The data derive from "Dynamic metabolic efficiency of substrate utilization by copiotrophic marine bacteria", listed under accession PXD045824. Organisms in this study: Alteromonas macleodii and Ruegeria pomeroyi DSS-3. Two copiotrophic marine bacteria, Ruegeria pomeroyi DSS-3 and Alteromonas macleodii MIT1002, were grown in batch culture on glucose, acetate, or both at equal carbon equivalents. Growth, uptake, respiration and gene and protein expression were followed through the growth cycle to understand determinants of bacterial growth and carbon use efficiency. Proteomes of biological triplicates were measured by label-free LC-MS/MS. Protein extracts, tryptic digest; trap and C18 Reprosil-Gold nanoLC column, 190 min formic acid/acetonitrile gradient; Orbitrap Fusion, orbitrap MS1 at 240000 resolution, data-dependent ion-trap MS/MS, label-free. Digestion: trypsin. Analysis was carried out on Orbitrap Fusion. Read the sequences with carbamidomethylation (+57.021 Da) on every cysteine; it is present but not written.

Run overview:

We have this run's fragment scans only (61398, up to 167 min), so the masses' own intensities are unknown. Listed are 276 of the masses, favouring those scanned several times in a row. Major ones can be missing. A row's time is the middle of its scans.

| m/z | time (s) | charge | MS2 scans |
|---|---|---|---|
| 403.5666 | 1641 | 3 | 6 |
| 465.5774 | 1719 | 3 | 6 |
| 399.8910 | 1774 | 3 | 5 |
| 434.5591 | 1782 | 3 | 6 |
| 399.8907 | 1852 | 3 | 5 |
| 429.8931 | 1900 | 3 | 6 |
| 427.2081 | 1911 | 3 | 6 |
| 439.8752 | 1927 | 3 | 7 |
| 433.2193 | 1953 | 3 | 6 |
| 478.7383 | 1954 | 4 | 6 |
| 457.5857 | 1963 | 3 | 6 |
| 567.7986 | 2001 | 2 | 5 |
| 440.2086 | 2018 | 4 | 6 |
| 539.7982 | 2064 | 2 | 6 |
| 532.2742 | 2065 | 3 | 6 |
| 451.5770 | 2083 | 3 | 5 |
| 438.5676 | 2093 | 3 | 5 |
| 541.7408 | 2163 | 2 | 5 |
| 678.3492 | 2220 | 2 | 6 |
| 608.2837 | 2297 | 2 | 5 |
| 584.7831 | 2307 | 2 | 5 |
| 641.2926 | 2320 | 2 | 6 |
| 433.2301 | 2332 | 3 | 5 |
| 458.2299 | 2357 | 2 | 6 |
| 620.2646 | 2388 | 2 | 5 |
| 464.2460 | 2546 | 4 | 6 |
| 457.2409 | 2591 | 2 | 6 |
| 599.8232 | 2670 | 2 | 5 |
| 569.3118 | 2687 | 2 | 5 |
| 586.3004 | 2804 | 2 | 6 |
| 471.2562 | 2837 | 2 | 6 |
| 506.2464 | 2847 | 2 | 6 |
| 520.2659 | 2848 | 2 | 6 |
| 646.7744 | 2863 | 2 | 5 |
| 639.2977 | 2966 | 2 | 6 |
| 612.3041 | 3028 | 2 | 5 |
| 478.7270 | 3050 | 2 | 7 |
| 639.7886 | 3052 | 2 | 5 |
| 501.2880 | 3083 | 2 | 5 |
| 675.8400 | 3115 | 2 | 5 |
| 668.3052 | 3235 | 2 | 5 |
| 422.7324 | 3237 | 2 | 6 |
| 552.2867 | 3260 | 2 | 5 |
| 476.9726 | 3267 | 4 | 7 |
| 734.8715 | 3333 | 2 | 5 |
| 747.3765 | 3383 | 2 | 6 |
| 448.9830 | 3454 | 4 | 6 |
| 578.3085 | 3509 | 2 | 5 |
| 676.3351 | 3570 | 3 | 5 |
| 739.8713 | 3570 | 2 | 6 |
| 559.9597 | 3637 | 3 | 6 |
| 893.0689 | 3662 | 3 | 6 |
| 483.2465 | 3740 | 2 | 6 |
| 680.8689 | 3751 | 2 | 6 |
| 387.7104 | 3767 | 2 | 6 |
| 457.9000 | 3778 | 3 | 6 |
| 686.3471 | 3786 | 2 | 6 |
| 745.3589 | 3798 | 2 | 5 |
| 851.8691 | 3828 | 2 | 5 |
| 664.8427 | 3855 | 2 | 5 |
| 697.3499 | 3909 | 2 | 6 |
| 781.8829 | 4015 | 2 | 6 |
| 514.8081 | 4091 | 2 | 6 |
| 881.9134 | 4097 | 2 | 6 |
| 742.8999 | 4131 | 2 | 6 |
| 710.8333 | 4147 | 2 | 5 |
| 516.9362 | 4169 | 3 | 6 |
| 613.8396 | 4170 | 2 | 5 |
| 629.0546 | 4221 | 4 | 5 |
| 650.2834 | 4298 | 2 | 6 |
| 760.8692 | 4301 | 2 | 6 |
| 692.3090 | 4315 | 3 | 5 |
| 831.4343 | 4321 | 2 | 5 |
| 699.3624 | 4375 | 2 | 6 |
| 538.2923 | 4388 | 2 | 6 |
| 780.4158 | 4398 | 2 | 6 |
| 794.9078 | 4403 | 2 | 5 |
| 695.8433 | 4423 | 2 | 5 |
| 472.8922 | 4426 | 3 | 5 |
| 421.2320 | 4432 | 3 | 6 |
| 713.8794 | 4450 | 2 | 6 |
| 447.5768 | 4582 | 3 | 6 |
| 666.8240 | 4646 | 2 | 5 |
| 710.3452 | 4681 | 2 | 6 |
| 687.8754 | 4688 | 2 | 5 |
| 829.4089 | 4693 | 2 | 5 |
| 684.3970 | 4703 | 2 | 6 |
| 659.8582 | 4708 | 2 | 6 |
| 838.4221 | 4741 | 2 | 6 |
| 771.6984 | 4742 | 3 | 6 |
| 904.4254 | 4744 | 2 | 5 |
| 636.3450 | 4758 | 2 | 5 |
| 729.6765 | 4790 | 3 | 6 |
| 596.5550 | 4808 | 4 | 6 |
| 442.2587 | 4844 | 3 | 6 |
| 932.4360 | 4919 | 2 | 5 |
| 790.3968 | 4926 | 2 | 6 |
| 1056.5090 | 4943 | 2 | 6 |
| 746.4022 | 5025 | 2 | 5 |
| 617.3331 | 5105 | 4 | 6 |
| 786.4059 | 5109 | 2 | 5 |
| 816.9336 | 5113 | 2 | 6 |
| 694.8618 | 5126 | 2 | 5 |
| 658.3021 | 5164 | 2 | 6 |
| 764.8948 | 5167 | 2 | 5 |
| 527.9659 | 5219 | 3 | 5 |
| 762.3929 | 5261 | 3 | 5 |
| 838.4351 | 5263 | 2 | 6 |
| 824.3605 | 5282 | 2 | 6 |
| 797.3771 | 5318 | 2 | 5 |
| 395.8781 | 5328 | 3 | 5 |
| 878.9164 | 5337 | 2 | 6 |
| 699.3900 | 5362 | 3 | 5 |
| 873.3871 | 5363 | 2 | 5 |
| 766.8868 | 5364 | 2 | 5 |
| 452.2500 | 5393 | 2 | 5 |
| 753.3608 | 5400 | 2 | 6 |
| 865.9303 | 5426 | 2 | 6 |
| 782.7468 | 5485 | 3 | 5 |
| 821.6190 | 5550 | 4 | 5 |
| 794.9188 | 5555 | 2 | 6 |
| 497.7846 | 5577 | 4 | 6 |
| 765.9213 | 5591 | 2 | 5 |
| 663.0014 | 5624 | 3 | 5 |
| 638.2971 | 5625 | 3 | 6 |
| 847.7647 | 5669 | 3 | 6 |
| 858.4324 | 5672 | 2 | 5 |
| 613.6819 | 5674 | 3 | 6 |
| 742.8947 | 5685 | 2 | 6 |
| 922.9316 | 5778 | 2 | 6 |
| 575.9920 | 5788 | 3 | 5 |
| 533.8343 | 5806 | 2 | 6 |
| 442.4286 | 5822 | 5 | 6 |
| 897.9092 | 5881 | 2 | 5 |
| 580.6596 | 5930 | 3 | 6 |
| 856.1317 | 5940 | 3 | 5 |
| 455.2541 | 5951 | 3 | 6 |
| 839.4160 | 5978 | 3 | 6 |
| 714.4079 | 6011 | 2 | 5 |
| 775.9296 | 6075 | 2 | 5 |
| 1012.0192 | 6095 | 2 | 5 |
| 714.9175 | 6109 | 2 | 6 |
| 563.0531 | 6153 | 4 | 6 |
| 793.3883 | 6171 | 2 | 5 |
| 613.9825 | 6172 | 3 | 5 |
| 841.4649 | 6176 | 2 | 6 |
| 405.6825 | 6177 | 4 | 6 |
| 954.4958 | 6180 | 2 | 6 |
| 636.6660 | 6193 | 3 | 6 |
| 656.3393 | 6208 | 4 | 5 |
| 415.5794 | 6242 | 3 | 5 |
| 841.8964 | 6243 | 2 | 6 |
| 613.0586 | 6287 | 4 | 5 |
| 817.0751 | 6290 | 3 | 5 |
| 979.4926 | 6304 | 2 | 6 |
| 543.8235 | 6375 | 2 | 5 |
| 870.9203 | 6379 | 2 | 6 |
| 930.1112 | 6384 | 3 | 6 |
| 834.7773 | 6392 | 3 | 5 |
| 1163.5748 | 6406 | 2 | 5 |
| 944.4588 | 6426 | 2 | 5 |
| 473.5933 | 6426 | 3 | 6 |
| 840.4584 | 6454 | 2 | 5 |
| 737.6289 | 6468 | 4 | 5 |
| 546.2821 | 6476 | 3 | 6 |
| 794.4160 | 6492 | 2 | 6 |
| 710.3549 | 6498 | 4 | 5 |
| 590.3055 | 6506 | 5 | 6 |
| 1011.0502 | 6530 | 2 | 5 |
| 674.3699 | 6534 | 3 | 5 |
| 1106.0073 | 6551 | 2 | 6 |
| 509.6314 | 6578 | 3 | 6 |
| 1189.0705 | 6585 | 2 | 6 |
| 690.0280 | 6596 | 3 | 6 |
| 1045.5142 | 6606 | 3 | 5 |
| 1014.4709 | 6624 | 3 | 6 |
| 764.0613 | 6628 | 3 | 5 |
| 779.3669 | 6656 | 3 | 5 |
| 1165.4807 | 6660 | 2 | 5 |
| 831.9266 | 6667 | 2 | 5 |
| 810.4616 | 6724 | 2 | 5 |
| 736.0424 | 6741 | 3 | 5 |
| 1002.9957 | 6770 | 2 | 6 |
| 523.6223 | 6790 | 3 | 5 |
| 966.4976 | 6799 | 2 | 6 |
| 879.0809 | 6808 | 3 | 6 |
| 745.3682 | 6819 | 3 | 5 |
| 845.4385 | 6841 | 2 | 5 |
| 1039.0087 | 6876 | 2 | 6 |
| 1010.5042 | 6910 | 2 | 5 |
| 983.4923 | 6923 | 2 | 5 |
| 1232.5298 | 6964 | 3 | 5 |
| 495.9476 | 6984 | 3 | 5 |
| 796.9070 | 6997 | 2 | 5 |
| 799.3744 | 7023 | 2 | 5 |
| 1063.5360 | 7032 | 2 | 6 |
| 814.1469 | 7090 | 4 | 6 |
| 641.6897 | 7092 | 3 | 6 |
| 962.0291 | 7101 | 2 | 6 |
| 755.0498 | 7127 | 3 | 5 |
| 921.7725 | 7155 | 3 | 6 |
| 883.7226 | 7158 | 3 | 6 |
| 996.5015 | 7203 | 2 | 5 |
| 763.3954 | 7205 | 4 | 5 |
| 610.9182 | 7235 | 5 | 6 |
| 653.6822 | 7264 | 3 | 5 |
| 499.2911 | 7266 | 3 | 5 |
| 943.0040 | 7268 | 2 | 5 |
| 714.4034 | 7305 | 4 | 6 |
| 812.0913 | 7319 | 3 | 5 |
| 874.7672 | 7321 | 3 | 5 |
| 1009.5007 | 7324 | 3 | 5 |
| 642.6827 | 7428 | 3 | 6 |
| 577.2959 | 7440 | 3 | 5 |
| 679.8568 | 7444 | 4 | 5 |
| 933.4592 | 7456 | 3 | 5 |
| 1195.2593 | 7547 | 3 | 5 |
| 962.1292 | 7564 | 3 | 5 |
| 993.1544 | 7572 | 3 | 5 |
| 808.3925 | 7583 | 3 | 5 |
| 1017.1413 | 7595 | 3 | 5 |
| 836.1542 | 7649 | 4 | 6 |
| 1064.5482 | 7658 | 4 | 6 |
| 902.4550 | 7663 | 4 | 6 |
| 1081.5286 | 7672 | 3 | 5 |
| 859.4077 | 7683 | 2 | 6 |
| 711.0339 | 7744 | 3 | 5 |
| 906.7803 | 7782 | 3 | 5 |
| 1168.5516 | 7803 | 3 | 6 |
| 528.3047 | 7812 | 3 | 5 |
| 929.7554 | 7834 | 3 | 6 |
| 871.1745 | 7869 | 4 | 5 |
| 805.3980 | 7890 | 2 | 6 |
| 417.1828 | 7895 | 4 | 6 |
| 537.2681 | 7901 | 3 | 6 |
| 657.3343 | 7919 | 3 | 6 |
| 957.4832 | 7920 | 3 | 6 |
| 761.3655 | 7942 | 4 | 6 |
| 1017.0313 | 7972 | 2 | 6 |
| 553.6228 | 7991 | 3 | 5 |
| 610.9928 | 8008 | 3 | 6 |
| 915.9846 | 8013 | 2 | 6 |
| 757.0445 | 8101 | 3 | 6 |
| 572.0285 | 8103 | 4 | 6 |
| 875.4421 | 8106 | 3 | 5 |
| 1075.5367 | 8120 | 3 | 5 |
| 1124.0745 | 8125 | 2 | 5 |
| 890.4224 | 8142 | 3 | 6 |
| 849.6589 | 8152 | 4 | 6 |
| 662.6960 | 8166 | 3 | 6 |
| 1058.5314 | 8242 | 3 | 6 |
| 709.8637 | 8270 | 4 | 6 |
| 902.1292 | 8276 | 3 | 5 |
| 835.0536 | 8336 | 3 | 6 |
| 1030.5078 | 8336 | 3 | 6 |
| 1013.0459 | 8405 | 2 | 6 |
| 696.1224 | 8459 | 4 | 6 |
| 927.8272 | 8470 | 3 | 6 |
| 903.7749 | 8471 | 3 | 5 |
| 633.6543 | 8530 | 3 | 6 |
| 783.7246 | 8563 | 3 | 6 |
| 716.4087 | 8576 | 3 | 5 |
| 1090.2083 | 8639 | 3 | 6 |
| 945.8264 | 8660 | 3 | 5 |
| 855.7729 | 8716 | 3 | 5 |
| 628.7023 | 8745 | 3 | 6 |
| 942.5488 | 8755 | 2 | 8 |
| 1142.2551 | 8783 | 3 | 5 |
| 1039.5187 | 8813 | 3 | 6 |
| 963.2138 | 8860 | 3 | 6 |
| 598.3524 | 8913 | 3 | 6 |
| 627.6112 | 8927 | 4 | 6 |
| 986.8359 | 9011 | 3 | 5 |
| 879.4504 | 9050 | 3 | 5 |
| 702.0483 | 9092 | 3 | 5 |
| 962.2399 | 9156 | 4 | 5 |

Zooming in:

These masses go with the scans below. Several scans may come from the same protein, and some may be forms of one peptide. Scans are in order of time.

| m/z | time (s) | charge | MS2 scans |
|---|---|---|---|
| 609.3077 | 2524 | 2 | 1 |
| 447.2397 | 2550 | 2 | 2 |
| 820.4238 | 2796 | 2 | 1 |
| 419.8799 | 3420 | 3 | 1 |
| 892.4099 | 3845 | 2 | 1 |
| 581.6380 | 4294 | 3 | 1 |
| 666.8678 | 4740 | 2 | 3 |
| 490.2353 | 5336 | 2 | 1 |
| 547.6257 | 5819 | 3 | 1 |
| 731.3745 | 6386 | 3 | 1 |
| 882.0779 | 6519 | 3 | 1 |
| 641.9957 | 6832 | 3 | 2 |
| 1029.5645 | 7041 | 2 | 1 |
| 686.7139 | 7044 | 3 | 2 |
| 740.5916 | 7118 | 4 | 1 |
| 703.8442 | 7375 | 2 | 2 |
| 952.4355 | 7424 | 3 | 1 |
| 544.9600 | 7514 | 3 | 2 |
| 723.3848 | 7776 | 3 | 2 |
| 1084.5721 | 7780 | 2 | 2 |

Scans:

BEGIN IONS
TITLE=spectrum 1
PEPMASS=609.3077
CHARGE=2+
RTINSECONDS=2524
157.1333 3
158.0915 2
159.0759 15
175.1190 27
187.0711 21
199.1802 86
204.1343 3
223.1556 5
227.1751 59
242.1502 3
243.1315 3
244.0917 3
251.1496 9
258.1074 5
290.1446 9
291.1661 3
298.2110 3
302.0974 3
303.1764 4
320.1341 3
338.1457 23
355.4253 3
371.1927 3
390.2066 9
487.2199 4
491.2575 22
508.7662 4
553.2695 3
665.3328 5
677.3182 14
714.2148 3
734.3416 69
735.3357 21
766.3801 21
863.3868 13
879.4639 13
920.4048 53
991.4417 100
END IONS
Interpretation: LLAGEGGETSQR (confidence 99%)
From: 3-methylmercaptopropionyl-CoA dehydrogenase (dmdC, Q5LLW7)
Ion assignments: 175.1190: y1, 303.1764: y2, 390.2066: y3, 491.2575: y4, 677.3182: y6, 734.3416: y7, 863.3868: y8, 920.4048: y9, 991.4417: y10, 227.1751: b2, 298.2110: b3, 158.0915: y1-NH3, 487.2199: y10-H2O(2+), 199.1802: a2, 159.0759: internal GE-CO, 187.0711: internal GE, 242.1502: internal LAG, 244.0917: internal GEG, 258.1074: internal AGE, 371.1927: internal LAGE

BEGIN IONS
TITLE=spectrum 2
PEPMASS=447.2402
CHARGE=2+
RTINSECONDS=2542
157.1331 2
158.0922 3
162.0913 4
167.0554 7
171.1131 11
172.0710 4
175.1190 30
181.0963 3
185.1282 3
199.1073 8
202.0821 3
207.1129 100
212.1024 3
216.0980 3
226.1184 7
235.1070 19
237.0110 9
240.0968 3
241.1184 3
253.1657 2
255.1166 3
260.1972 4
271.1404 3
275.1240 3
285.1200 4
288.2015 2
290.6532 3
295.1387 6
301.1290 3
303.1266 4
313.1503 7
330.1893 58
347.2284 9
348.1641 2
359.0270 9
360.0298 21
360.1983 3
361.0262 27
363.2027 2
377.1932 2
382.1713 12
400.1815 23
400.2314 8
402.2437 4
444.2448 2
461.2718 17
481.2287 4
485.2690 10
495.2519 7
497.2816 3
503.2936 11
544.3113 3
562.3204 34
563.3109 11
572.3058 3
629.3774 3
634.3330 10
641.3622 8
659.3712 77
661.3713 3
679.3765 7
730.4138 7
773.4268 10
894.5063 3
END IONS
Interpretation: YAPTNSLK (confidence 99%)
From: peptidoglycan glycosyltransferase (SPO3725, Q5LM39)
Ion assignments: 260.1972: y2, 347.2284: y3, 461.2718: y4, 562.3204: y5, 659.3712: y6, 330.1893: y6(2+), 730.4138: y7, 235.1070: b2, 444.2448: y4-NH3, 544.3113: y5-H2O, 641.3622: y6-H2O, 207.1129: a2, 171.1131: internal PT-CO, 181.0963: internal PT-H2O, 199.1073: internal PT, 202.0821: internal NS, 216.0980: internal TN, 295.1387: internal PTN-H2O, 313.1503: internal PTN, 400.1815: internal PTNS

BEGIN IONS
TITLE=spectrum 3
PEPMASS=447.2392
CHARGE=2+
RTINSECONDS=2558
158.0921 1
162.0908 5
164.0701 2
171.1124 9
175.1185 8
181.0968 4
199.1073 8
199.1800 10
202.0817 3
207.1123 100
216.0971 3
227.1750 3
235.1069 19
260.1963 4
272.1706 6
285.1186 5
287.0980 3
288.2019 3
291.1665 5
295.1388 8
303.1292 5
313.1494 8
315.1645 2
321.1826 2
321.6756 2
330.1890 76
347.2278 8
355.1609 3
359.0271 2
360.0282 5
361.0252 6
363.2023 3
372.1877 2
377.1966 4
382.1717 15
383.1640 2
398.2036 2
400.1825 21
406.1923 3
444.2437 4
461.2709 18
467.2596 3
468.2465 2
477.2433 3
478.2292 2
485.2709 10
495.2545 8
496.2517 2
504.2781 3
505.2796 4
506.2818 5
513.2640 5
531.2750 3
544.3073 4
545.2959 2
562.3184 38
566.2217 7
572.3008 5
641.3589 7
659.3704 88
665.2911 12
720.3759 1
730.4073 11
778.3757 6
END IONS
Same precursor as scan 2 and at about the same time. The peaks in common include scan 2's b2, y2, y3, y4, y5, y6, y6(2+) and y7.
Interpretation: YAPTNSLK (confidence 99%)
From: peptidoglycan glycosyltransferase (SPO3725, Q5LM39)
Ion assignments: 260.1963: y2, 347.2278: y3, 461.2709: y4, 562.3184: y5, 659.3704: y6, 330.1890: y6(2+), 730.4073: y7, 235.1069: b2, 444.2437: y4-NH3, 544.3073: y5-H2O, 545.2959: y5-NH3, 641.3589: y6-H2O, 321.1826: y6-H2O(2+), 321.6756: y6-NH3(2+), 207.1123: a2, 171.1124: internal PT-CO, 181.0968: internal PT-H2O, 199.1073: internal PT, 202.0817: internal NS, 216.0971: internal TN, 285.1186: internal TNS-H2O, 295.1388: internal PTN-H2O, 303.1292: internal TNS, 313.1494: internal PTN, 315.1645: internal NSL, 400.1825: internal PTNS, 513.2640: internal PTNSL

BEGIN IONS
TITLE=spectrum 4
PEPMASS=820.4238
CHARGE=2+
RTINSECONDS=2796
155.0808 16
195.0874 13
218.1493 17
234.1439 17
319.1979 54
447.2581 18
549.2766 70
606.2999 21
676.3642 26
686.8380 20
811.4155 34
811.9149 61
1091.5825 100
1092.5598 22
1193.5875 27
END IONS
Interpretation: GPLSGHGGSTITQQTAK (confidence 99%)
From: peptidoglycan glycosyltransferase (SPO3725, Q5LM39)
Ion assignments: 218.1493: y2, 319.1979: y3, 447.2581: y4, 676.3642: y6, 1091.5825: y11, 686.8380: y14(2+), 155.0808: b2, 549.2766: b6, 606.2999: b7, 1193.5875: b13, 811.4155: precursor-H2O(2+), 811.9149: precursor-NH3(2+), 195.0874: internal GH

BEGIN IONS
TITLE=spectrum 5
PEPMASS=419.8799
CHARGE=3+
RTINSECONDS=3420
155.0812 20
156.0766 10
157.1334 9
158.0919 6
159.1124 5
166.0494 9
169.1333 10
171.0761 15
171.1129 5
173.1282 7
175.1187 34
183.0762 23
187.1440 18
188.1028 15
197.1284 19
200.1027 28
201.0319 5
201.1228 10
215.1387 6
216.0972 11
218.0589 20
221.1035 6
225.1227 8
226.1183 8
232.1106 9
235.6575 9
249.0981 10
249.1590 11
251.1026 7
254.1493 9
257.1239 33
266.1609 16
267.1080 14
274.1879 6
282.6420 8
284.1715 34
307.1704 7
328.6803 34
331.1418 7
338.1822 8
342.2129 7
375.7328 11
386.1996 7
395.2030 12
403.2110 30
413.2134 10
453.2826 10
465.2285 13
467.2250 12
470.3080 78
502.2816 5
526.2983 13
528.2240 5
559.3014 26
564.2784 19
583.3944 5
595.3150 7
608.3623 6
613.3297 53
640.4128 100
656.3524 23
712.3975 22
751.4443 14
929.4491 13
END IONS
Interpretation: NTLGCVSLEHK (confidence 99%)
From: 3-methylmercaptopropionyl-CoA dehydrogenase (dmdC, Q5LLW7)
Ion assignments: 284.1715: y2, 413.2134: y3, 526.2983: y4, 613.3297: y5, 307.1704: y5(2+), 712.3975: y6, 929.4491: y8, 465.2285: y8(2+), 216.0972: b2, 386.1996: b4, 266.1609: y2-H2O, 395.2030: y3-H2O, 595.3150: y5-H2O, 528.2240: b5-H2O, 188.1028: a2, 331.1418: internal LGC, 467.2250: internal SLEH
Apparently also in the isolation window: AQGLPVVR (2+, m/z 420.26): 175.1187: y1, 200.1027: b2, 257.1239: b3, 274.1879: y2, 470.3080: y4, 583.3944: y5, 640.4128: y6

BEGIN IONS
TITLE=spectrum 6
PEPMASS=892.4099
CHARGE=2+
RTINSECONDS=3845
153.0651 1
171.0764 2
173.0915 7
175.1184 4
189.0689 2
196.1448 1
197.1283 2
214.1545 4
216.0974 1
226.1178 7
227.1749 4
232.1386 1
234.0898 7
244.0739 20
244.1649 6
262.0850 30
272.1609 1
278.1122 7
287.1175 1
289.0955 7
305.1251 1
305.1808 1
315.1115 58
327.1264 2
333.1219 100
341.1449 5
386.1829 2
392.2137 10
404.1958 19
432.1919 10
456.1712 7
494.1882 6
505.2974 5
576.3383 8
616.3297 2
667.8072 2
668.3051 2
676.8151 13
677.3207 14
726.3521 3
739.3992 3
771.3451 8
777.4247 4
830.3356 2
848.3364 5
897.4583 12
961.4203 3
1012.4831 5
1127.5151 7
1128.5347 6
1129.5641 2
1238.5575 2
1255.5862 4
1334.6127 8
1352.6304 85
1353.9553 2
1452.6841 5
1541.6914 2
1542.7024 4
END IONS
Interpretation: CTAVPQDDGTYAISGTK (confidence 99%)
From: 3-methylmercaptopropionyl-CoA dehydrogenase (dmdC, Q5LLW7)
Ion assignments: 305.1808: y3, 392.2137: y4, 505.2974: y5, 576.3383: y6, 739.3992: y7, 897.4583: y9, 1012.4831: y10, 1127.5151: y11, 1255.5862: y12, 1352.6304: y13, 676.8151: y13(2+), 726.3521: y14(2+), 262.0850: b2, 333.1219: b3, 432.1919: b4, 1238.5575: y12-NH3, 1334.6127: y13-H2O, 667.8072: y13-H2O(2+), 668.3051: y13-NH3(2+), 244.0739: b2-H2O, 315.1115: b3-H2O, 234.0898: a2, 305.1251: a3, 404.1958: a4, 173.0915: internal TA, 197.1283: internal VP, 226.1178: internal PQ, 272.1609: internal TAV, 341.1449: internal PQD, 456.1712: internal PQDD, 677.3207: y13(2+) isotope

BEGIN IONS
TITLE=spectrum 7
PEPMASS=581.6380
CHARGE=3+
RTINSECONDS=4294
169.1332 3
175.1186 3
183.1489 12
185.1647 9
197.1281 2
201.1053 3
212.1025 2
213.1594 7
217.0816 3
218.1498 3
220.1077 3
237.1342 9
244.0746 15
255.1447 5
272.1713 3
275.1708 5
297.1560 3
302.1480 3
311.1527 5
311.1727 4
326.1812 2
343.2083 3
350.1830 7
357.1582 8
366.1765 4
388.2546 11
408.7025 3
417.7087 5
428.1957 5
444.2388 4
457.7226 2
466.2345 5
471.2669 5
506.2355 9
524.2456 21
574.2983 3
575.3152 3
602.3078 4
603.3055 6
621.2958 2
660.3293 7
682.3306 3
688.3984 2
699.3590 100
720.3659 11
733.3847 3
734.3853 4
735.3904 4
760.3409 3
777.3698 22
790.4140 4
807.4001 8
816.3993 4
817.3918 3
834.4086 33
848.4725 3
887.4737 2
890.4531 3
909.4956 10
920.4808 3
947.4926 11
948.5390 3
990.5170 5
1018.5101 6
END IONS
Interpretation: VHEGTPVNPLPMQAPR (confidence 99%)
From: peptidoglycan glycosyltransferase (SPO3725, Q5LM39)
Ion assignments: 175.1186: y1, 272.1713: y2, 343.2083: y3, 471.2669: y4, 602.3078: y5, 699.3590: y6, 350.1830: y6(2+), 909.4956: y8, 237.1342: b2, 366.1765: b3, 212.1025: b4(2+), 524.2456: b5, 621.2958: b6, 311.1527: b6(2+), 720.3659: b7, 834.4086: b8, 417.7087: b8(2+), 466.2345: b9(2+), 255.1447: y2-NH3, 326.1812: y3-NH3, 682.3306: y6-NH3, 506.2355: b5-H2O, 302.1480: b6-H2O(2+), 816.3993: b8-H2O, 408.7025: b8-H2O(2+), 457.7226: b9-NH3(2+), 169.1332: internal PV-CO, 197.1281: internal PV, 297.1560: internal QAP, 311.1727: internal PVN, 357.1582: internal PMQ, 428.1957: internal PMQA

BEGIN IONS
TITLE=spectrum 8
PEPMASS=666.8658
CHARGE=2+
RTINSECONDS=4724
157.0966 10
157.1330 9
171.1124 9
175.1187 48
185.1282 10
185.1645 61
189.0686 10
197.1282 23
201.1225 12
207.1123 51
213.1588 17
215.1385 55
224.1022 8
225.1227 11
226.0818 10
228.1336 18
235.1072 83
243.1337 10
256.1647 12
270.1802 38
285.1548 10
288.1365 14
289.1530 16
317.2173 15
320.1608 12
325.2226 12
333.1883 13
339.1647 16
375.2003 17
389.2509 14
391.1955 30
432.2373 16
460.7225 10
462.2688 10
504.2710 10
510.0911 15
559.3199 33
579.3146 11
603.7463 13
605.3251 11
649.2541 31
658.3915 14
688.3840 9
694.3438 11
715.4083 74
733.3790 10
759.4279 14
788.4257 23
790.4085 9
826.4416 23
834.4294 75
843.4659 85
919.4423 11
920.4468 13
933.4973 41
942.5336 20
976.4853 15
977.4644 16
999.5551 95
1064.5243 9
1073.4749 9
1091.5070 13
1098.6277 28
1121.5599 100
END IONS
Interpretation: YAVGVQGVAIAER (confidence 99%)
From: 3-methylmercaptopropionyl-CoA dehydrogenase (dmdC, Q5LLW7)
Ion assignments: 175.1187: y1, 375.2003: y3, 559.3199: y5, 658.3915: y6, 715.4083: y7, 843.4659: y8, 942.5336: y9, 999.5551: y10, 1098.6277: y11, 235.1072: b2, 391.1955: b4, 826.4416: y8-NH3, 207.1123: a2, 228.1336: internal AVG, 256.1647: internal VGV, 285.1548: internal GVQ
Apparently also in the isolation window: LVGMVTQTDLTR (2+, m/z 667.36): 213.1588: b2, 270.1802: b3, 389.2509: y3, 605.3251: y5, 733.3790: y6, 834.4294: y7, 933.4973: y8, 1121.5599: y10

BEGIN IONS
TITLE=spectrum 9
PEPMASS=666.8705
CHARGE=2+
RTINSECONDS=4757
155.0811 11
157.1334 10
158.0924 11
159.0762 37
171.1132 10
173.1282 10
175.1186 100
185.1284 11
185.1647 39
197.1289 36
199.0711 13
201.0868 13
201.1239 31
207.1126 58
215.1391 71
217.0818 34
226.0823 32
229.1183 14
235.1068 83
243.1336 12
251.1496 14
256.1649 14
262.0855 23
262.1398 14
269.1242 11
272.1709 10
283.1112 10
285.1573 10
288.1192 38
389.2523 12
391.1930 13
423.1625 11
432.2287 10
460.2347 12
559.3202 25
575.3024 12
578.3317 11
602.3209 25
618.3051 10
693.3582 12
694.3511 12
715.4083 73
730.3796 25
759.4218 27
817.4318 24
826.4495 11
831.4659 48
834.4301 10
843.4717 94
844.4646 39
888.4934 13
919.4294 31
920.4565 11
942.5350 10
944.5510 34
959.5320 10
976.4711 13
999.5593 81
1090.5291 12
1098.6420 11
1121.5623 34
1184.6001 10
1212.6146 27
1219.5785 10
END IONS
The same precursor as scan 8. The peaks in common include scan 8's b4, y1, y5, y7, y8, y9, y10 and y11.
Interpretation: YAVGVQGVAIAER (confidence 90%)
From: 3-methylmercaptopropionyl-CoA dehydrogenase (dmdC, Q5LLW7)
Ion assignments: 175.1186: y1, 559.3202: y5, 715.4083: y7, 843.4717: y8, 942.5350: y9, 999.5593: y10, 1098.6420: y11, 235.1068: b2, 391.1930: b4, 158.0924: y1-NH3, 826.4495: y8-NH3, 207.1126: a2, 256.1649: internal VGV, 285.1573: internal GVQ

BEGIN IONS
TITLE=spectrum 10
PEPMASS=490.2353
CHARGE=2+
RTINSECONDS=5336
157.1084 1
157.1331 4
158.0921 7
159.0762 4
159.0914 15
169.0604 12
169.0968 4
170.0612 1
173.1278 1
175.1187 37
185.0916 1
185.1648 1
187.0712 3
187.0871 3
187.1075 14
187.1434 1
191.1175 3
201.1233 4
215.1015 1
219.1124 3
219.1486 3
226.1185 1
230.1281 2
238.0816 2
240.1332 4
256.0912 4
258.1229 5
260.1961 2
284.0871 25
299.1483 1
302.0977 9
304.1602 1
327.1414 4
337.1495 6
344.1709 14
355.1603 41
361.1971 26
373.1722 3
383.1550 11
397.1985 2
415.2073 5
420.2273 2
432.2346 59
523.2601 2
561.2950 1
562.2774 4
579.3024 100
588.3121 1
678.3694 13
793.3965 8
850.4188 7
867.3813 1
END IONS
Interpretation: EGDVFAWR (confidence 99%)
From: peptidoglycan glycosyltransferase (SPO3725, Q5LM39)
Ion assignments: 175.1187: y1, 361.1971: y2, 432.2346: y3, 579.3024: y4, 678.3694: y5, 793.3965: y6, 397.1985: y6(2+), 850.4188: y7, 187.0712: b2, 302.0977: b3, 157.1084: y1-H2O, 158.0921: y1-NH3, 344.1709: y2-NH3, 415.2073: y3-NH3, 561.2950: y4-H2O, 562.2774: y4-NH3, 169.0604: b2-H2O, 284.0871: b3-H2O, 383.1550: b4-H2O, 159.0762: a2, 187.1075: internal DV-CO, 191.1175: internal FA-CO, 215.1015: internal DV, 219.1124: internal FA, 230.1281: internal AW-CO, 258.1229: internal AW, 159.0914: Imm-W

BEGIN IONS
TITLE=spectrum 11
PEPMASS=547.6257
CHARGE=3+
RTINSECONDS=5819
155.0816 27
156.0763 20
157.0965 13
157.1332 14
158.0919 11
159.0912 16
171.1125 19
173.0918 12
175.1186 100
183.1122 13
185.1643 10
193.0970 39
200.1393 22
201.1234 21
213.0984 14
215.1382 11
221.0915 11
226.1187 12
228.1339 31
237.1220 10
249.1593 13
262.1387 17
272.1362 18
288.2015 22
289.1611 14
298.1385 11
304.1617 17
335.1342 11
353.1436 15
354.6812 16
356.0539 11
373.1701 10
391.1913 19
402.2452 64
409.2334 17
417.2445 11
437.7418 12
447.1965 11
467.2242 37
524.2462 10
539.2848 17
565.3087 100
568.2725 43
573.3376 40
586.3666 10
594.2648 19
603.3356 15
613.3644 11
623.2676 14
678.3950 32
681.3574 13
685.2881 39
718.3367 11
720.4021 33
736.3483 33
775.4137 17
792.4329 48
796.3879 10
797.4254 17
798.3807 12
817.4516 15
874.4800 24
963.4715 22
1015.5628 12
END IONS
Interpretation: YSKDEILNIYLNR (confidence 99%)
From: peptidoglycan glycosyltransferase (SPO3725, Q5LM39)
Ion assignments: 175.1186: y1, 289.1611: y2, 402.2452: y3, 565.3087: y4, 678.3950: y5, 792.4329: y6, 623.2676: b5, 736.3483: b6, 963.4715: b8, 158.0919: y1-NH3, 272.1362: y2-NH3, 775.4137: y6-NH3, 718.3367: b6-H2O, 373.1701: internal KDE

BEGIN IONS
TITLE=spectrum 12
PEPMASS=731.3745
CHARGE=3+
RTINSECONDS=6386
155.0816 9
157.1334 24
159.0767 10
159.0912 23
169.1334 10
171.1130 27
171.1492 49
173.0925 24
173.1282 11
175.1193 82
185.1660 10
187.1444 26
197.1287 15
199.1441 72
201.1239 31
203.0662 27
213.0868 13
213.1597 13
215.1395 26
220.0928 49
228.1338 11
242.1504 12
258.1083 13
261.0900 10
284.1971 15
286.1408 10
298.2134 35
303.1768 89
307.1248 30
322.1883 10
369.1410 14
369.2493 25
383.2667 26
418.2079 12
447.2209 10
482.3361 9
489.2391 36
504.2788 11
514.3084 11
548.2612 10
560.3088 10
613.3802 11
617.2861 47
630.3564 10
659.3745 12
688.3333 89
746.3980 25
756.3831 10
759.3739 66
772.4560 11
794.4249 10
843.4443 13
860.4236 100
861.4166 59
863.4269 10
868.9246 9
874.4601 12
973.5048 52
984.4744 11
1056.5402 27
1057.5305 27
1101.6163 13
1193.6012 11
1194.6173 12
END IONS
Interpretation: VVVALMEEQGYLTAAQADGAR (confidence 99%)
From: peptidoglycan glycosyltransferase (SPO3725, Q5LM39)
Ion assignments: 175.1193: y1, 303.1768: y3, 418.2079: y4, 489.2391: y5, 688.3333: y7, 759.3739: y8, 860.4236: y9, 973.5048: y10, 1193.6012: y12, 199.1441: b2, 298.2134: b3, 369.2493: b4, 482.3361: b5, 613.3802: b6, 1056.5402: b10, 171.1492: a2, 155.0816: internal TA-H2O, 171.1130: internal VA, 173.0925: internal TA, 187.1444: internal LT-CO, 197.1287: internal LT-H2O, 215.1395: internal LT, 258.1083: internal EQ, 261.0900: internal ME, 284.1971: internal VAL, 383.2667: internal VVAL

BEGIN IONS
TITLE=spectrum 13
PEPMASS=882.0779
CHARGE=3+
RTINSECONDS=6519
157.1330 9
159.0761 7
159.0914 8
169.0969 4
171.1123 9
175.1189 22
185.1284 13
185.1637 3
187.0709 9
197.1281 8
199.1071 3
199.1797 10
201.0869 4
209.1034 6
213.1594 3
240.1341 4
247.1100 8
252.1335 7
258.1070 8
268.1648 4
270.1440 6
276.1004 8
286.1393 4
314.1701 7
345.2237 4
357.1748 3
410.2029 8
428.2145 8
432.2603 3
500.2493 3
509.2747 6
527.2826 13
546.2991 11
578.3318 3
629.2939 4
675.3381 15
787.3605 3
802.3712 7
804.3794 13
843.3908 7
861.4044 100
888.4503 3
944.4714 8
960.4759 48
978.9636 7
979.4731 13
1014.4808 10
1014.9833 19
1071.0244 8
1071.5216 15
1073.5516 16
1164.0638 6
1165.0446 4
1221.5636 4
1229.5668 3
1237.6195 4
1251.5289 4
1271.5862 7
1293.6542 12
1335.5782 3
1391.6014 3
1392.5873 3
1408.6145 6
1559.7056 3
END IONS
Interpretation: ASPTAVMEYDNATGYLVGEENSGLR (confidence 99%)
From: 3-methylmercaptopropionyl-CoA dehydrogenase (dmdC, Q5LLW7)
Ion assignments: 175.1189: y1, 345.2237: y3, 432.2603: y4, 546.2991: y5, 675.3381: y6, 804.3794: y7, 861.4044: y8, 960.4759: y9, 1073.5516: y10, 1293.6542: y12, 159.0761: b2, 357.1748: b4, 428.2145: b5, 527.2826: b6, 787.3605: b8, 1408.6145: b14, 843.3908: y8-H2O, 410.2029: b5-H2O, 509.2747: b6-H2O, 1391.6014: b14-NH3, 171.1123: internal AV, 185.1637: internal LV-CO, 187.0709: internal GE, 199.1071: internal PT, 213.1594: internal LV, 252.1335: internal PTA-H2O, 270.1440: internal PTA, 286.1393: internal SPT, 500.2493: internal PTAVM, 629.2939: internal PTAVME

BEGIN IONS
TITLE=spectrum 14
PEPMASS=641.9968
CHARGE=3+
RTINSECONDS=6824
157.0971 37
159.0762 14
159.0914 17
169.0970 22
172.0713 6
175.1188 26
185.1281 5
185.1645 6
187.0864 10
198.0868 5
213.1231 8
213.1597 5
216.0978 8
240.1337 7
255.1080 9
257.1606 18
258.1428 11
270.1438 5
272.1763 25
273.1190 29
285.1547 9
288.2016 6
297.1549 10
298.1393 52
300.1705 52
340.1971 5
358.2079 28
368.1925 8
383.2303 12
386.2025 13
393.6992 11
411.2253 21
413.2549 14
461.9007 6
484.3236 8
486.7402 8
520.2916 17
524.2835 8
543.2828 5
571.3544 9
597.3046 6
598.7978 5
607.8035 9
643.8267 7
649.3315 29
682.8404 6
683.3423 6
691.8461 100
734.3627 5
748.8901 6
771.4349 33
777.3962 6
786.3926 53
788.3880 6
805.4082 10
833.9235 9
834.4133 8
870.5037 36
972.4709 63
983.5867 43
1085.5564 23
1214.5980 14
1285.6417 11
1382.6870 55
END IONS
Interpretation: GVTGGGLPAEIWHETMIR (confidence 99%)
From: peptidoglycan glycosyltransferase (SPO3725, Q5LM39)
Ion assignments: 175.1188: y1, 288.2016: y2, 520.2916: y4, 649.3315: y5, 786.3926: y6, 393.6992: y6(2+), 972.4709: y7, 486.7402: y7(2+), 1085.5564: y8, 543.2828: y8(2+), 1214.5980: y9, 607.8035: y9(2+), 1285.6417: y10, 1382.6870: y11, 691.8461: y11(2+), 805.4082: y14(2+), 833.9235: y15(2+), 157.0971: b2, 258.1428: b3, 598.7978: y9-H2O(2+), 682.8404: y11-H2O(2+), 240.1337: b3-H2O, 297.1549: b4-H2O, 524.2835: b7-H2O, 159.0762: internal TG, 169.0970: internal PA, 172.0713: internal GGG, 198.0868: internal TGG-H2O, 216.0978: internal TGG, 272.1763: internal IW-CO, 273.1190: internal TGGG, 285.1547: internal GGGL, 298.1393: internal PAE, 300.1705: internal IW, 411.2253: internal LPAE, 597.3046: internal PAEIW, 734.3627: internal PAEIWH, 159.0914: Imm-W, 683.3423: y11-H2O(2+) isotope

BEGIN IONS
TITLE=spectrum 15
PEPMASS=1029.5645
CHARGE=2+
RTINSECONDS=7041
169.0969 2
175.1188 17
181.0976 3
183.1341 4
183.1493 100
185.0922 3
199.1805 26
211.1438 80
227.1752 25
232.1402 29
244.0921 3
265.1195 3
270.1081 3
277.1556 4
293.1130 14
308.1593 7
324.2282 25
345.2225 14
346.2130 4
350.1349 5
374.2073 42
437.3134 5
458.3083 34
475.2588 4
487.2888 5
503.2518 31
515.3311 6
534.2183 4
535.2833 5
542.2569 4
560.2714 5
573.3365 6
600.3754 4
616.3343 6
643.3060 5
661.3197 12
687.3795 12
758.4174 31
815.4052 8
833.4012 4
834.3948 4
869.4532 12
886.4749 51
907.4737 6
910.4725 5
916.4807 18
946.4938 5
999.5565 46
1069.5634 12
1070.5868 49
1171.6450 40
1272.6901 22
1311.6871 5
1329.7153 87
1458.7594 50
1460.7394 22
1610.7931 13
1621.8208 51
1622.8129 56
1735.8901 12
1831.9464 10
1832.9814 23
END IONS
Interpretation: ILPIYEGTTAIQANDLLGR (confidence 99%)
From: 3-methylmercaptopropionyl-CoA dehydrogenase (dmdC, Q5LLW7)
Ion assignments: 175.1188: y1, 232.1402: y2, 345.2225: y3, 458.3083: y4, 573.3365: y5, 687.3795: y6, 758.4174: y7, 886.4749: y8, 999.5565: y9, 1070.5868: y10, 1171.6450: y11, 1272.6901: y12, 1329.7153: y13, 1458.7594: y14, 1621.8208: y15, 1831.9464: y17, 916.4807: y17(2+), 227.1752: b2, 324.2282: b3, 437.3134: b4, 600.3754: b5, 869.4532: y8-NH3, 1311.6871: y13-H2O, 907.4737: y17-H2O(2+), 199.1805: a2, 183.1493: internal LP-CO, 211.1438: internal LP, 265.1195: internal YE-CO, 277.1556: internal IY, 293.1130: internal YE, 350.1349: internal YEG, 374.2073: internal PIY, 487.2888: internal LPIY, 503.2518: internal PIYE, 560.2714: internal PIYEG, 661.3197: internal PIYEGT, 1622.8129: y15 isotope

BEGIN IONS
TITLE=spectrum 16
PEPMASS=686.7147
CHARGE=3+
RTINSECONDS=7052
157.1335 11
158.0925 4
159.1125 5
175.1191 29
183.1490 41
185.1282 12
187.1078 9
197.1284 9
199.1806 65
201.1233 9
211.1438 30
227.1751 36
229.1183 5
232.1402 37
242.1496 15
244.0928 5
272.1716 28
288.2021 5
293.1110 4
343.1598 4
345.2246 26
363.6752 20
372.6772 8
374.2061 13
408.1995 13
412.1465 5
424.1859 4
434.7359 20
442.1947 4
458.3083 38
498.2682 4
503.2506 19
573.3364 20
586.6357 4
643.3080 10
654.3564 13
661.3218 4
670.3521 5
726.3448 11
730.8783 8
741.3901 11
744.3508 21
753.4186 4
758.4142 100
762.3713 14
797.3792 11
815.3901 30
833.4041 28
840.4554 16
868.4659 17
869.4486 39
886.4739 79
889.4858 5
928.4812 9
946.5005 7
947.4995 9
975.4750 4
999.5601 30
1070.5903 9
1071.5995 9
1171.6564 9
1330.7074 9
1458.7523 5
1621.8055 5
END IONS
Same neutral mass as scan 15, at another charge and at about the same time. Recurring here: that scan's y4, y5, y7, y8, y9, y10, y14 and y15.
Interpretation: ILPIYEGTTAIQANDLLGR (confidence 99%)
From: 3-methylmercaptopropionyl-CoA dehydrogenase (dmdC, Q5LLW7)
Ion assignments: 175.1191: y1, 232.1402: y2, 345.2246: y3, 458.3083: y4, 573.3364: y5, 758.4142: y7, 886.4739: y8, 999.5601: y9, 1070.5903: y10, 1458.7523: y14, 1621.8055: y15, 227.1751: b2, 158.0925: y1-NH3, 670.3521: y6-NH3, 741.3901: y7-NH3, 868.4659: y8-H2O, 869.4486: y8-NH3, 434.7359: y8-H2O(2+), 199.1806: a2, 157.1335: internal AI-CO, 183.1490: internal LP-CO, 185.1282: internal AI, 201.1233: internal DL-CO, 211.1438: internal LP, 229.1183: internal DL, 242.1496: internal IQ, 293.1110: internal YE, 343.1598: internal NDL, 374.2061: internal PIY, 503.2506: internal PIYE, 661.3218: internal PIYEGT, 1071.5995: y10 isotope

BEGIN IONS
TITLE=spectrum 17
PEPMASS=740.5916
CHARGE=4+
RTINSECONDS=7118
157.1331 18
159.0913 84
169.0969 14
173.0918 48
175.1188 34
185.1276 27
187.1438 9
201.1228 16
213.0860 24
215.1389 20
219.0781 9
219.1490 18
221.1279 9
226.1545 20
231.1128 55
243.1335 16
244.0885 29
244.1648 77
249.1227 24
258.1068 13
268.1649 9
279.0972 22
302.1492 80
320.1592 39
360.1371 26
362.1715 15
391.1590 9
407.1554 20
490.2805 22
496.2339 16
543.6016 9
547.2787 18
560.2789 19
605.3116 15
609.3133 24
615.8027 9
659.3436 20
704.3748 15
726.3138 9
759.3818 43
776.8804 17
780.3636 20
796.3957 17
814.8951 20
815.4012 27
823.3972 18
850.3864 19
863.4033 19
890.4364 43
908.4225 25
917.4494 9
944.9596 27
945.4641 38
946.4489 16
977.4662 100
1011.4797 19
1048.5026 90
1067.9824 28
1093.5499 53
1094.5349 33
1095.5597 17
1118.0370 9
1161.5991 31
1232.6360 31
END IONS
Interpretation: TAYDQFVDMGWQSLSHPAEHGGMGLPK (confidence 90%)
From: 3-methylmercaptopropionyl-CoA dehydrogenase (dmdC, Q5LLW7)
Ion assignments: 244.1648: y2, 659.3436: y7, 1093.5499: y11, 547.2787: y11(2+), 615.8027: y12(2+), 759.3818: y15(2+), 823.3972: y16(2+), 944.9596: y18(2+), 1067.9824: y20(2+), 173.0918: b2, 726.3138: b6, 226.1545: y2-H2O, 908.4225: y9-NH3, 814.8951: y16-NH3(2+), 268.1649: internal GLP, 362.1715: internal FVD, 391.1590: internal DQF, 407.1554: internal YDQ, 159.0913: Imm-W, 815.4012: y16-NH3(2+) isotope, 945.4641: y18(2+) isotope

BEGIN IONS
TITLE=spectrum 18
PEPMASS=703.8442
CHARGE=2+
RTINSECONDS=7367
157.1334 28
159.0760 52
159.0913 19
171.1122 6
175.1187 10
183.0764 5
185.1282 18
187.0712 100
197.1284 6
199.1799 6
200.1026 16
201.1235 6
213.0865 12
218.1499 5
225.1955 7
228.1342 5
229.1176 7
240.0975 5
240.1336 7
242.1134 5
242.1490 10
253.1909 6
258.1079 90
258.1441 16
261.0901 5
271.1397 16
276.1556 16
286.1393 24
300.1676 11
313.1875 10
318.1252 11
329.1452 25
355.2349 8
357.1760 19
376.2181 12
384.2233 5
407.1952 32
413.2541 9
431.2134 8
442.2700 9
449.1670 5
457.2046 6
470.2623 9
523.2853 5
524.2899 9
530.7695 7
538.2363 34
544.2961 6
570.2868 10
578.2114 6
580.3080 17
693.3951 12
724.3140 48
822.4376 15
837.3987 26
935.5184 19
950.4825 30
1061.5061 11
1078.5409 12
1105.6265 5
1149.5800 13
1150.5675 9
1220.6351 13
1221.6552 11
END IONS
Interpretation: DAAAQLIWMMEK (confidence 99%)
From: peptidoglycan glycosyltransferase (SPO3725, Q5LM39)
Ion assignments: 276.1556: y2, 407.1952: y3, 538.2363: y4, 724.3140: y5, 837.3987: y6, 950.4825: y7, 1078.5409: y8, 1149.5800: y9, 187.0712: b2, 258.1079: b3, 329.1452: b4, 457.2046: b5, 570.2868: b6, 258.1441: y2-H2O, 1061.5061: y8-NH3, 530.7695: y8-H2O(2+), 240.0975: b3-H2O, 159.0760: a2, 200.1026: internal AQ, 242.1490: internal QL, 261.0901: internal ME, 271.1397: internal AAQ, 300.1676: internal IW, 313.1875: internal AQL, 318.1252: internal WM, 355.2349: internal QLI, 384.2233: internal AAQL, 413.2541: internal LIW, 431.2134: internal IWM, 449.1670: internal WMM, 544.2961: internal LIWM, 578.2114: internal WMME, 159.0913: Imm-W

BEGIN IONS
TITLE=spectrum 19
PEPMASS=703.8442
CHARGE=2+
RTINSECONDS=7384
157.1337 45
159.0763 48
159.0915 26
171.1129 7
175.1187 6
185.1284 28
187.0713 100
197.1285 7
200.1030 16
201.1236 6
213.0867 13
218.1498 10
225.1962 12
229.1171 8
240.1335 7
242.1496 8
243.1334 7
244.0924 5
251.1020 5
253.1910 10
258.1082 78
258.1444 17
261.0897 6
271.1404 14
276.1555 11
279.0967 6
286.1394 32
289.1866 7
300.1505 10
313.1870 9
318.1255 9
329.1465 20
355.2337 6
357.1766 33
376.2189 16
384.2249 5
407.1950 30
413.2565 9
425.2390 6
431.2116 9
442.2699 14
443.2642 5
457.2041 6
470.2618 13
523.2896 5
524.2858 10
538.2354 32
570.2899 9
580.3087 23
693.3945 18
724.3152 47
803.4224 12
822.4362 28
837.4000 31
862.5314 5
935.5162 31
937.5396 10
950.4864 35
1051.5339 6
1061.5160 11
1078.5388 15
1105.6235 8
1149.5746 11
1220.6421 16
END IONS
Same precursor as scan 18 and at about the same time. The peaks in common include scan 18's y2, y3, y4, y5, y6, y7, y8 and y9.
Interpretation: DAAAQLIWMMEK (confidence 99%)
From: peptidoglycan glycosyltransferase (SPO3725, Q5LM39)
Ion assignments: 276.1555: y2, 407.1950: y3, 538.2354: y4, 724.3152: y5, 837.4000: y6, 950.4864: y7, 1078.5388: y8, 1149.5746: y9, 187.0713: b2, 258.1082: b3, 329.1465: b4, 457.2041: b5, 570.2899: b6, 258.1444: y2-H2O, 1061.5160: y8-NH3, 159.0763: a2, 200.1030: internal AQ, 242.1496: internal QL, 261.0897: internal ME, 271.1404: internal AAQ, 313.1870: internal AQL, 318.1255: internal WM, 355.2337: internal QLI, 384.2249: internal AAQL, 413.2565: internal LIW, 431.2116: internal IWM, 159.0915: Imm-W

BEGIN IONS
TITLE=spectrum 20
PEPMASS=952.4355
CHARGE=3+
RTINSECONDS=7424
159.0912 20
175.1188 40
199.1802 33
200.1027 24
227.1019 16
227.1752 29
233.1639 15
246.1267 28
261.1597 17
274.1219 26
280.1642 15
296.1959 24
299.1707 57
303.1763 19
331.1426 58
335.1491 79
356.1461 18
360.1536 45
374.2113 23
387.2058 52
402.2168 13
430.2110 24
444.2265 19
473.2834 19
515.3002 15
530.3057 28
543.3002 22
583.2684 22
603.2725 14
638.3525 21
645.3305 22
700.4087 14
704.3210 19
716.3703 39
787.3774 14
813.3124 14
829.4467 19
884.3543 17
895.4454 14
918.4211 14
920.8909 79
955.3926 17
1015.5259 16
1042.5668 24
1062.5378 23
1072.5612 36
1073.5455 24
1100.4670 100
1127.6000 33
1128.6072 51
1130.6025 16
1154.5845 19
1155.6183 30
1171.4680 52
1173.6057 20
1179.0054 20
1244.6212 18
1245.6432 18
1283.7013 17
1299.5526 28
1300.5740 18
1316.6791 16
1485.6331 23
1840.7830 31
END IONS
Interpretation: LLCLGVPFDPEEWKSEAAYEADCR (confidence 99%)
From: peptidoglycan glycosyltransferase (SPO3725, Q5LM39)
Ion assignments: 175.1188: y1, 335.1491: y2, 813.3124: y6, 884.3543: y7, 955.3926: y8, 1171.4680: y10, 1299.5526: y11, 1485.6331: y12, 1840.7830: y15, 920.8909: y15(2+), 1100.4670: y18(2+), 227.1752: b2, 387.2058: b3, 1015.5259: b9, 199.1802: a2, 331.1426: internal CLG, 356.1461: internal PEE, 360.1536: internal PFD, 430.2110: internal CLGV, 444.2265: internal EWK, 159.0912: Imm-W
Apparently also in the isolation window: QAVPGLEADLAQGDTAAATGWLADQVQR (3+, m/z 951.48): 200.1027: b2, 299.1707: b3, 303.1763: y2, 530.3057: y4, 645.3305: y5, 716.3703: y6, 829.4467: y7, 1173.6057: y10

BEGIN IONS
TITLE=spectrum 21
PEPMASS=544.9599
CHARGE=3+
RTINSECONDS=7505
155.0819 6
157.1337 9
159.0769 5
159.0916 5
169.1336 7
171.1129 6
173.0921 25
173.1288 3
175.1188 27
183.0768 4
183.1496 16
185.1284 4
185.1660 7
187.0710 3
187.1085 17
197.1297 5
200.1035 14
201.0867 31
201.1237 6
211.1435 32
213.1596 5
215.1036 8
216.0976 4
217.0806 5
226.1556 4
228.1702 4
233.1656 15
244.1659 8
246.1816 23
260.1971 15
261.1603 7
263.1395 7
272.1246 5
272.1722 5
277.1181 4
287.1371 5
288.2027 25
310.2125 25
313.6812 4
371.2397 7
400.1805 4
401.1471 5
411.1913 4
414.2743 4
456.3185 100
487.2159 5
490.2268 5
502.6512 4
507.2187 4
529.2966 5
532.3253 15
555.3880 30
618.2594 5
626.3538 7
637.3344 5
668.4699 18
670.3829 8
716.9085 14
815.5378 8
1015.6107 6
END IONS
Interpretation: AEAQSMAEFLVPLVK (confidence 99%)
From: 3-methylmercaptopropionyl-CoA dehydrogenase (dmdC, Q5LLW7)
Ion assignments: 246.1816: y2, 456.3185: y4, 555.3880: y5, 668.4699: y6, 815.5378: y7, 1015.6107: y9, 716.9085: y13(2+), 201.0867: b2, 272.1246: b3, 400.1805: b4, 487.2159: b5, 618.2594: b6, 228.1702: y2-H2O, 183.0768: b2-H2O, 173.0921: a2, 169.1336: internal VP-CO, 183.1496: internal PL-CO, 185.1660: internal LV-CO, 197.1297: internal VP, 200.1035: internal AQ, 211.1435: internal PL, 213.1596: internal LV, 216.0976: internal QS, 233.1656: internal FL-CO, 261.1603: internal FL, 277.1181: internal EF, 287.1371: internal AQS, 310.2125: internal LVP

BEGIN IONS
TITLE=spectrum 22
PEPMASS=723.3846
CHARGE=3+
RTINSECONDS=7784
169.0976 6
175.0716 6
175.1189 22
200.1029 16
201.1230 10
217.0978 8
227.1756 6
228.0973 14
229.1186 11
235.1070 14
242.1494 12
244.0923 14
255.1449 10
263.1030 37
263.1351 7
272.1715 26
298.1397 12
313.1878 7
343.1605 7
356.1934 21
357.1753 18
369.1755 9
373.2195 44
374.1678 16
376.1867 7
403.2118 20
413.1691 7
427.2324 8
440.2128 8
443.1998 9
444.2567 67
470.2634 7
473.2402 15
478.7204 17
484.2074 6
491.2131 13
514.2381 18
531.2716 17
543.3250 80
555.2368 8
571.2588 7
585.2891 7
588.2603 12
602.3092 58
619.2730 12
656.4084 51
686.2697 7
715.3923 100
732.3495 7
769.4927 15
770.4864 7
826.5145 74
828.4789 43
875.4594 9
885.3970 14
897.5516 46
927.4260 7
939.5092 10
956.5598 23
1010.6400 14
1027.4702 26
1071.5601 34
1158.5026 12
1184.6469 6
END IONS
Interpretation: SSAQVDPAEAAMLAGLLVAPTR (confidence 99%)
From: peptidoglycan glycosyltransferase (SPO3725, Q5LM39)
Ion assignments: 175.1189: y1, 373.2195: y3, 444.2567: y4, 543.3250: y5, 656.4084: y6, 769.4927: y7, 826.5145: y8, 897.5516: y9, 1010.6400: y10, 175.0716: b2, 374.1678: b4, 473.2402: b5, 588.2603: b6, 885.3970: b9, 1027.4702: b11, 1158.5026: b12, 356.1934: y3-NH3, 427.2324: y4-NH3, 228.0973: b3-H2O, 169.0976: internal PA, 200.1029: internal AQ, 227.1756: internal LL, 242.1494: internal LAG, 298.1397: internal PAE, 343.1605: internal QVD, 369.1755: internal PAEA, 413.1691: internal DPAE, 440.2128: internal QVDP, 571.2588: internal PAEAAM
Apparently also in the isolation window: FDLDQIIAQMPR (2+, m/z 723.87): 263.1030: b2, 272.1715: y2, 376.1867: b3, 403.2118: y3, 491.2131: b4, 531.2716: y4, 602.3092: y5, 619.2730: b5, 715.3923: y6, 828.4789: y7, 1071.5601: y9, 1184.6469: y10

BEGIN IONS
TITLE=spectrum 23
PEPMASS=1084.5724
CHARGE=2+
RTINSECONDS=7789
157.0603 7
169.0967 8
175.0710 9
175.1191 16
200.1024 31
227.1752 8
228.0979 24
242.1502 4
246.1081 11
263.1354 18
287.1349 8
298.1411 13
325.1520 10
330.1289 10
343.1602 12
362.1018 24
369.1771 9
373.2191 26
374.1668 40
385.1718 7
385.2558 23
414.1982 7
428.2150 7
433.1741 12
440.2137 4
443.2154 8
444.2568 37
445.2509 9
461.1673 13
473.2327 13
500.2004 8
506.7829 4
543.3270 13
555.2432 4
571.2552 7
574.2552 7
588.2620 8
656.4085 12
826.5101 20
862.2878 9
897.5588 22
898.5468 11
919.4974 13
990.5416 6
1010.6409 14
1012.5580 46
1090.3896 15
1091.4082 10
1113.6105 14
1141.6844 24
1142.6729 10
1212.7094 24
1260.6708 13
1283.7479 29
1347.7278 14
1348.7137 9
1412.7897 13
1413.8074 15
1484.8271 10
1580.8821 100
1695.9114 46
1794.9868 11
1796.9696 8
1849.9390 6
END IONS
The same neutral mass as scan 22, in a different charge state and at about the same time. The peaks in common include scan 22's y1, y3, y4, y5, y6, y8, y9 and y10.
Interpretation: SSAQVDPAEAAMLAGLLVAPTR (confidence 99%)
From: peptidoglycan glycosyltransferase (SPO3725, Q5LM39)
Ion assignments: 175.1191: y1, 373.2191: y3, 444.2568: y4, 543.3270: y5, 656.4085: y6, 826.5101: y8, 897.5588: y9, 1010.6409: y10, 1141.6844: y11, 1212.7094: y12, 1283.7479: y13, 1412.7897: y14, 1580.8821: y16, 1695.9114: y17, 1794.9868: y18, 175.0710: b2, 246.1081: b3, 374.1668: b4, 473.2327: b5, 588.2620: b6, 157.0603: b2-H2O, 228.0979: b3-H2O, 169.0967: internal PA, 200.1024: internal AQ, 227.1752: internal LL, 242.1502: internal LAG, 287.1349: internal SAQ, 298.1411: internal PAE, 343.1602: internal QVD, 369.1771: internal PAEA, 414.1982: internal AQVD, 440.2137: internal QVDP, 571.2552: internal PAEAAM

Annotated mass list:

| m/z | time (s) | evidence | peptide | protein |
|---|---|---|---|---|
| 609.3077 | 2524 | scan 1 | LLAGEGGETSQR | dmdC |
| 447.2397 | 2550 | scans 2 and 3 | YAPTNSLK | peptidoglycan glycosyltransferase (Q5LM39) |
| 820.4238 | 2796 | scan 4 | GPLSGHGGSTITQQTAK | peptidoglycan glycosyltransferase (Q5LM39) |
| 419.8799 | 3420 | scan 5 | NTLGCVSLEHK | dmdC |
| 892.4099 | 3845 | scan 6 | CTAVPQDDGTYAISGTK | dmdC |
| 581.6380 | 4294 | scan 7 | VHEGTPVNPLPMQAPR | peptidoglycan glycosyltransferase (Q5LM39) |
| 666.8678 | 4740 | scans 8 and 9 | YAVGVQGVAIAER | dmdC |
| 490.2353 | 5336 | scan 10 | EGDVFAWR | peptidoglycan glycosyltransferase (Q5LM39) |
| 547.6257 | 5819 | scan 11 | YSKDEILNIYLNR | peptidoglycan glycosyltransferase (Q5LM39) |
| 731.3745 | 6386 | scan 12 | VVVALMEEQGYLTAAQADGAR | peptidoglycan glycosyltransferase (Q5LM39) |
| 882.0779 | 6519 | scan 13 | ASPTAVMEYDNATGYLVGEENSGLR | dmdC |
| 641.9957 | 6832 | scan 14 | GVTGGGLPAEIWHETMIR | peptidoglycan glycosyltransferase (Q5LM39) |
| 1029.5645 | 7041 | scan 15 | ILPIYEGTTAIQANDLLGR | dmdC |
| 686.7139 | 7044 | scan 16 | ILPIYEGTTAIQANDLLGR | dmdC |
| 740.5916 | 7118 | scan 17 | TAYDQFVDMGWQSLSHPAEHGGMGLPK | dmdC |
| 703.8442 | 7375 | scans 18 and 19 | DAAAQLIWMMEK | peptidoglycan glycosyltransferase (Q5LM39) |
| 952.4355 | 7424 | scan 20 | LLCLGVPFDPEEWKSEAAYEADCR | peptidoglycan glycosyltransferase (Q5LM39) |
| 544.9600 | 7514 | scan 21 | AEAQSMAEFLVPLVK | dmdC |
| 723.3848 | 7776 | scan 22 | SSAQVDPAEAAMLAGLLVAPTR | peptidoglycan glycosyltransferase (Q5LM39) |
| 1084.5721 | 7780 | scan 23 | SSAQVDPAEAAMLAGLLVAPTR | peptidoglycan glycosyltransferase (Q5LM39) |

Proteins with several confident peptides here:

- Scans 1, 5, 6, 8, 9, 13, 15, 16, 17 and 21: 8 peptides of 3-methylmercaptopropionyl-CoA dehydrogenase (dmdC, Q5LLW7). These scans cover residues 79-105, 177-193, 233-255, 260-284, 295-307, 378-392 and 430-448 of its 588 residues.
- Scans 2, 3, 4, 7, 10, 11, 12, 14, 18, 19, 20, 22 and 23: 10 peptides of peptidoglycan glycosyltransferase (SPO3725, Q5LM39). These scans cover residues 185-192, 245-285, 306-318, 339-368, 376-396, 658-669 and 724-757 of its 788 residues.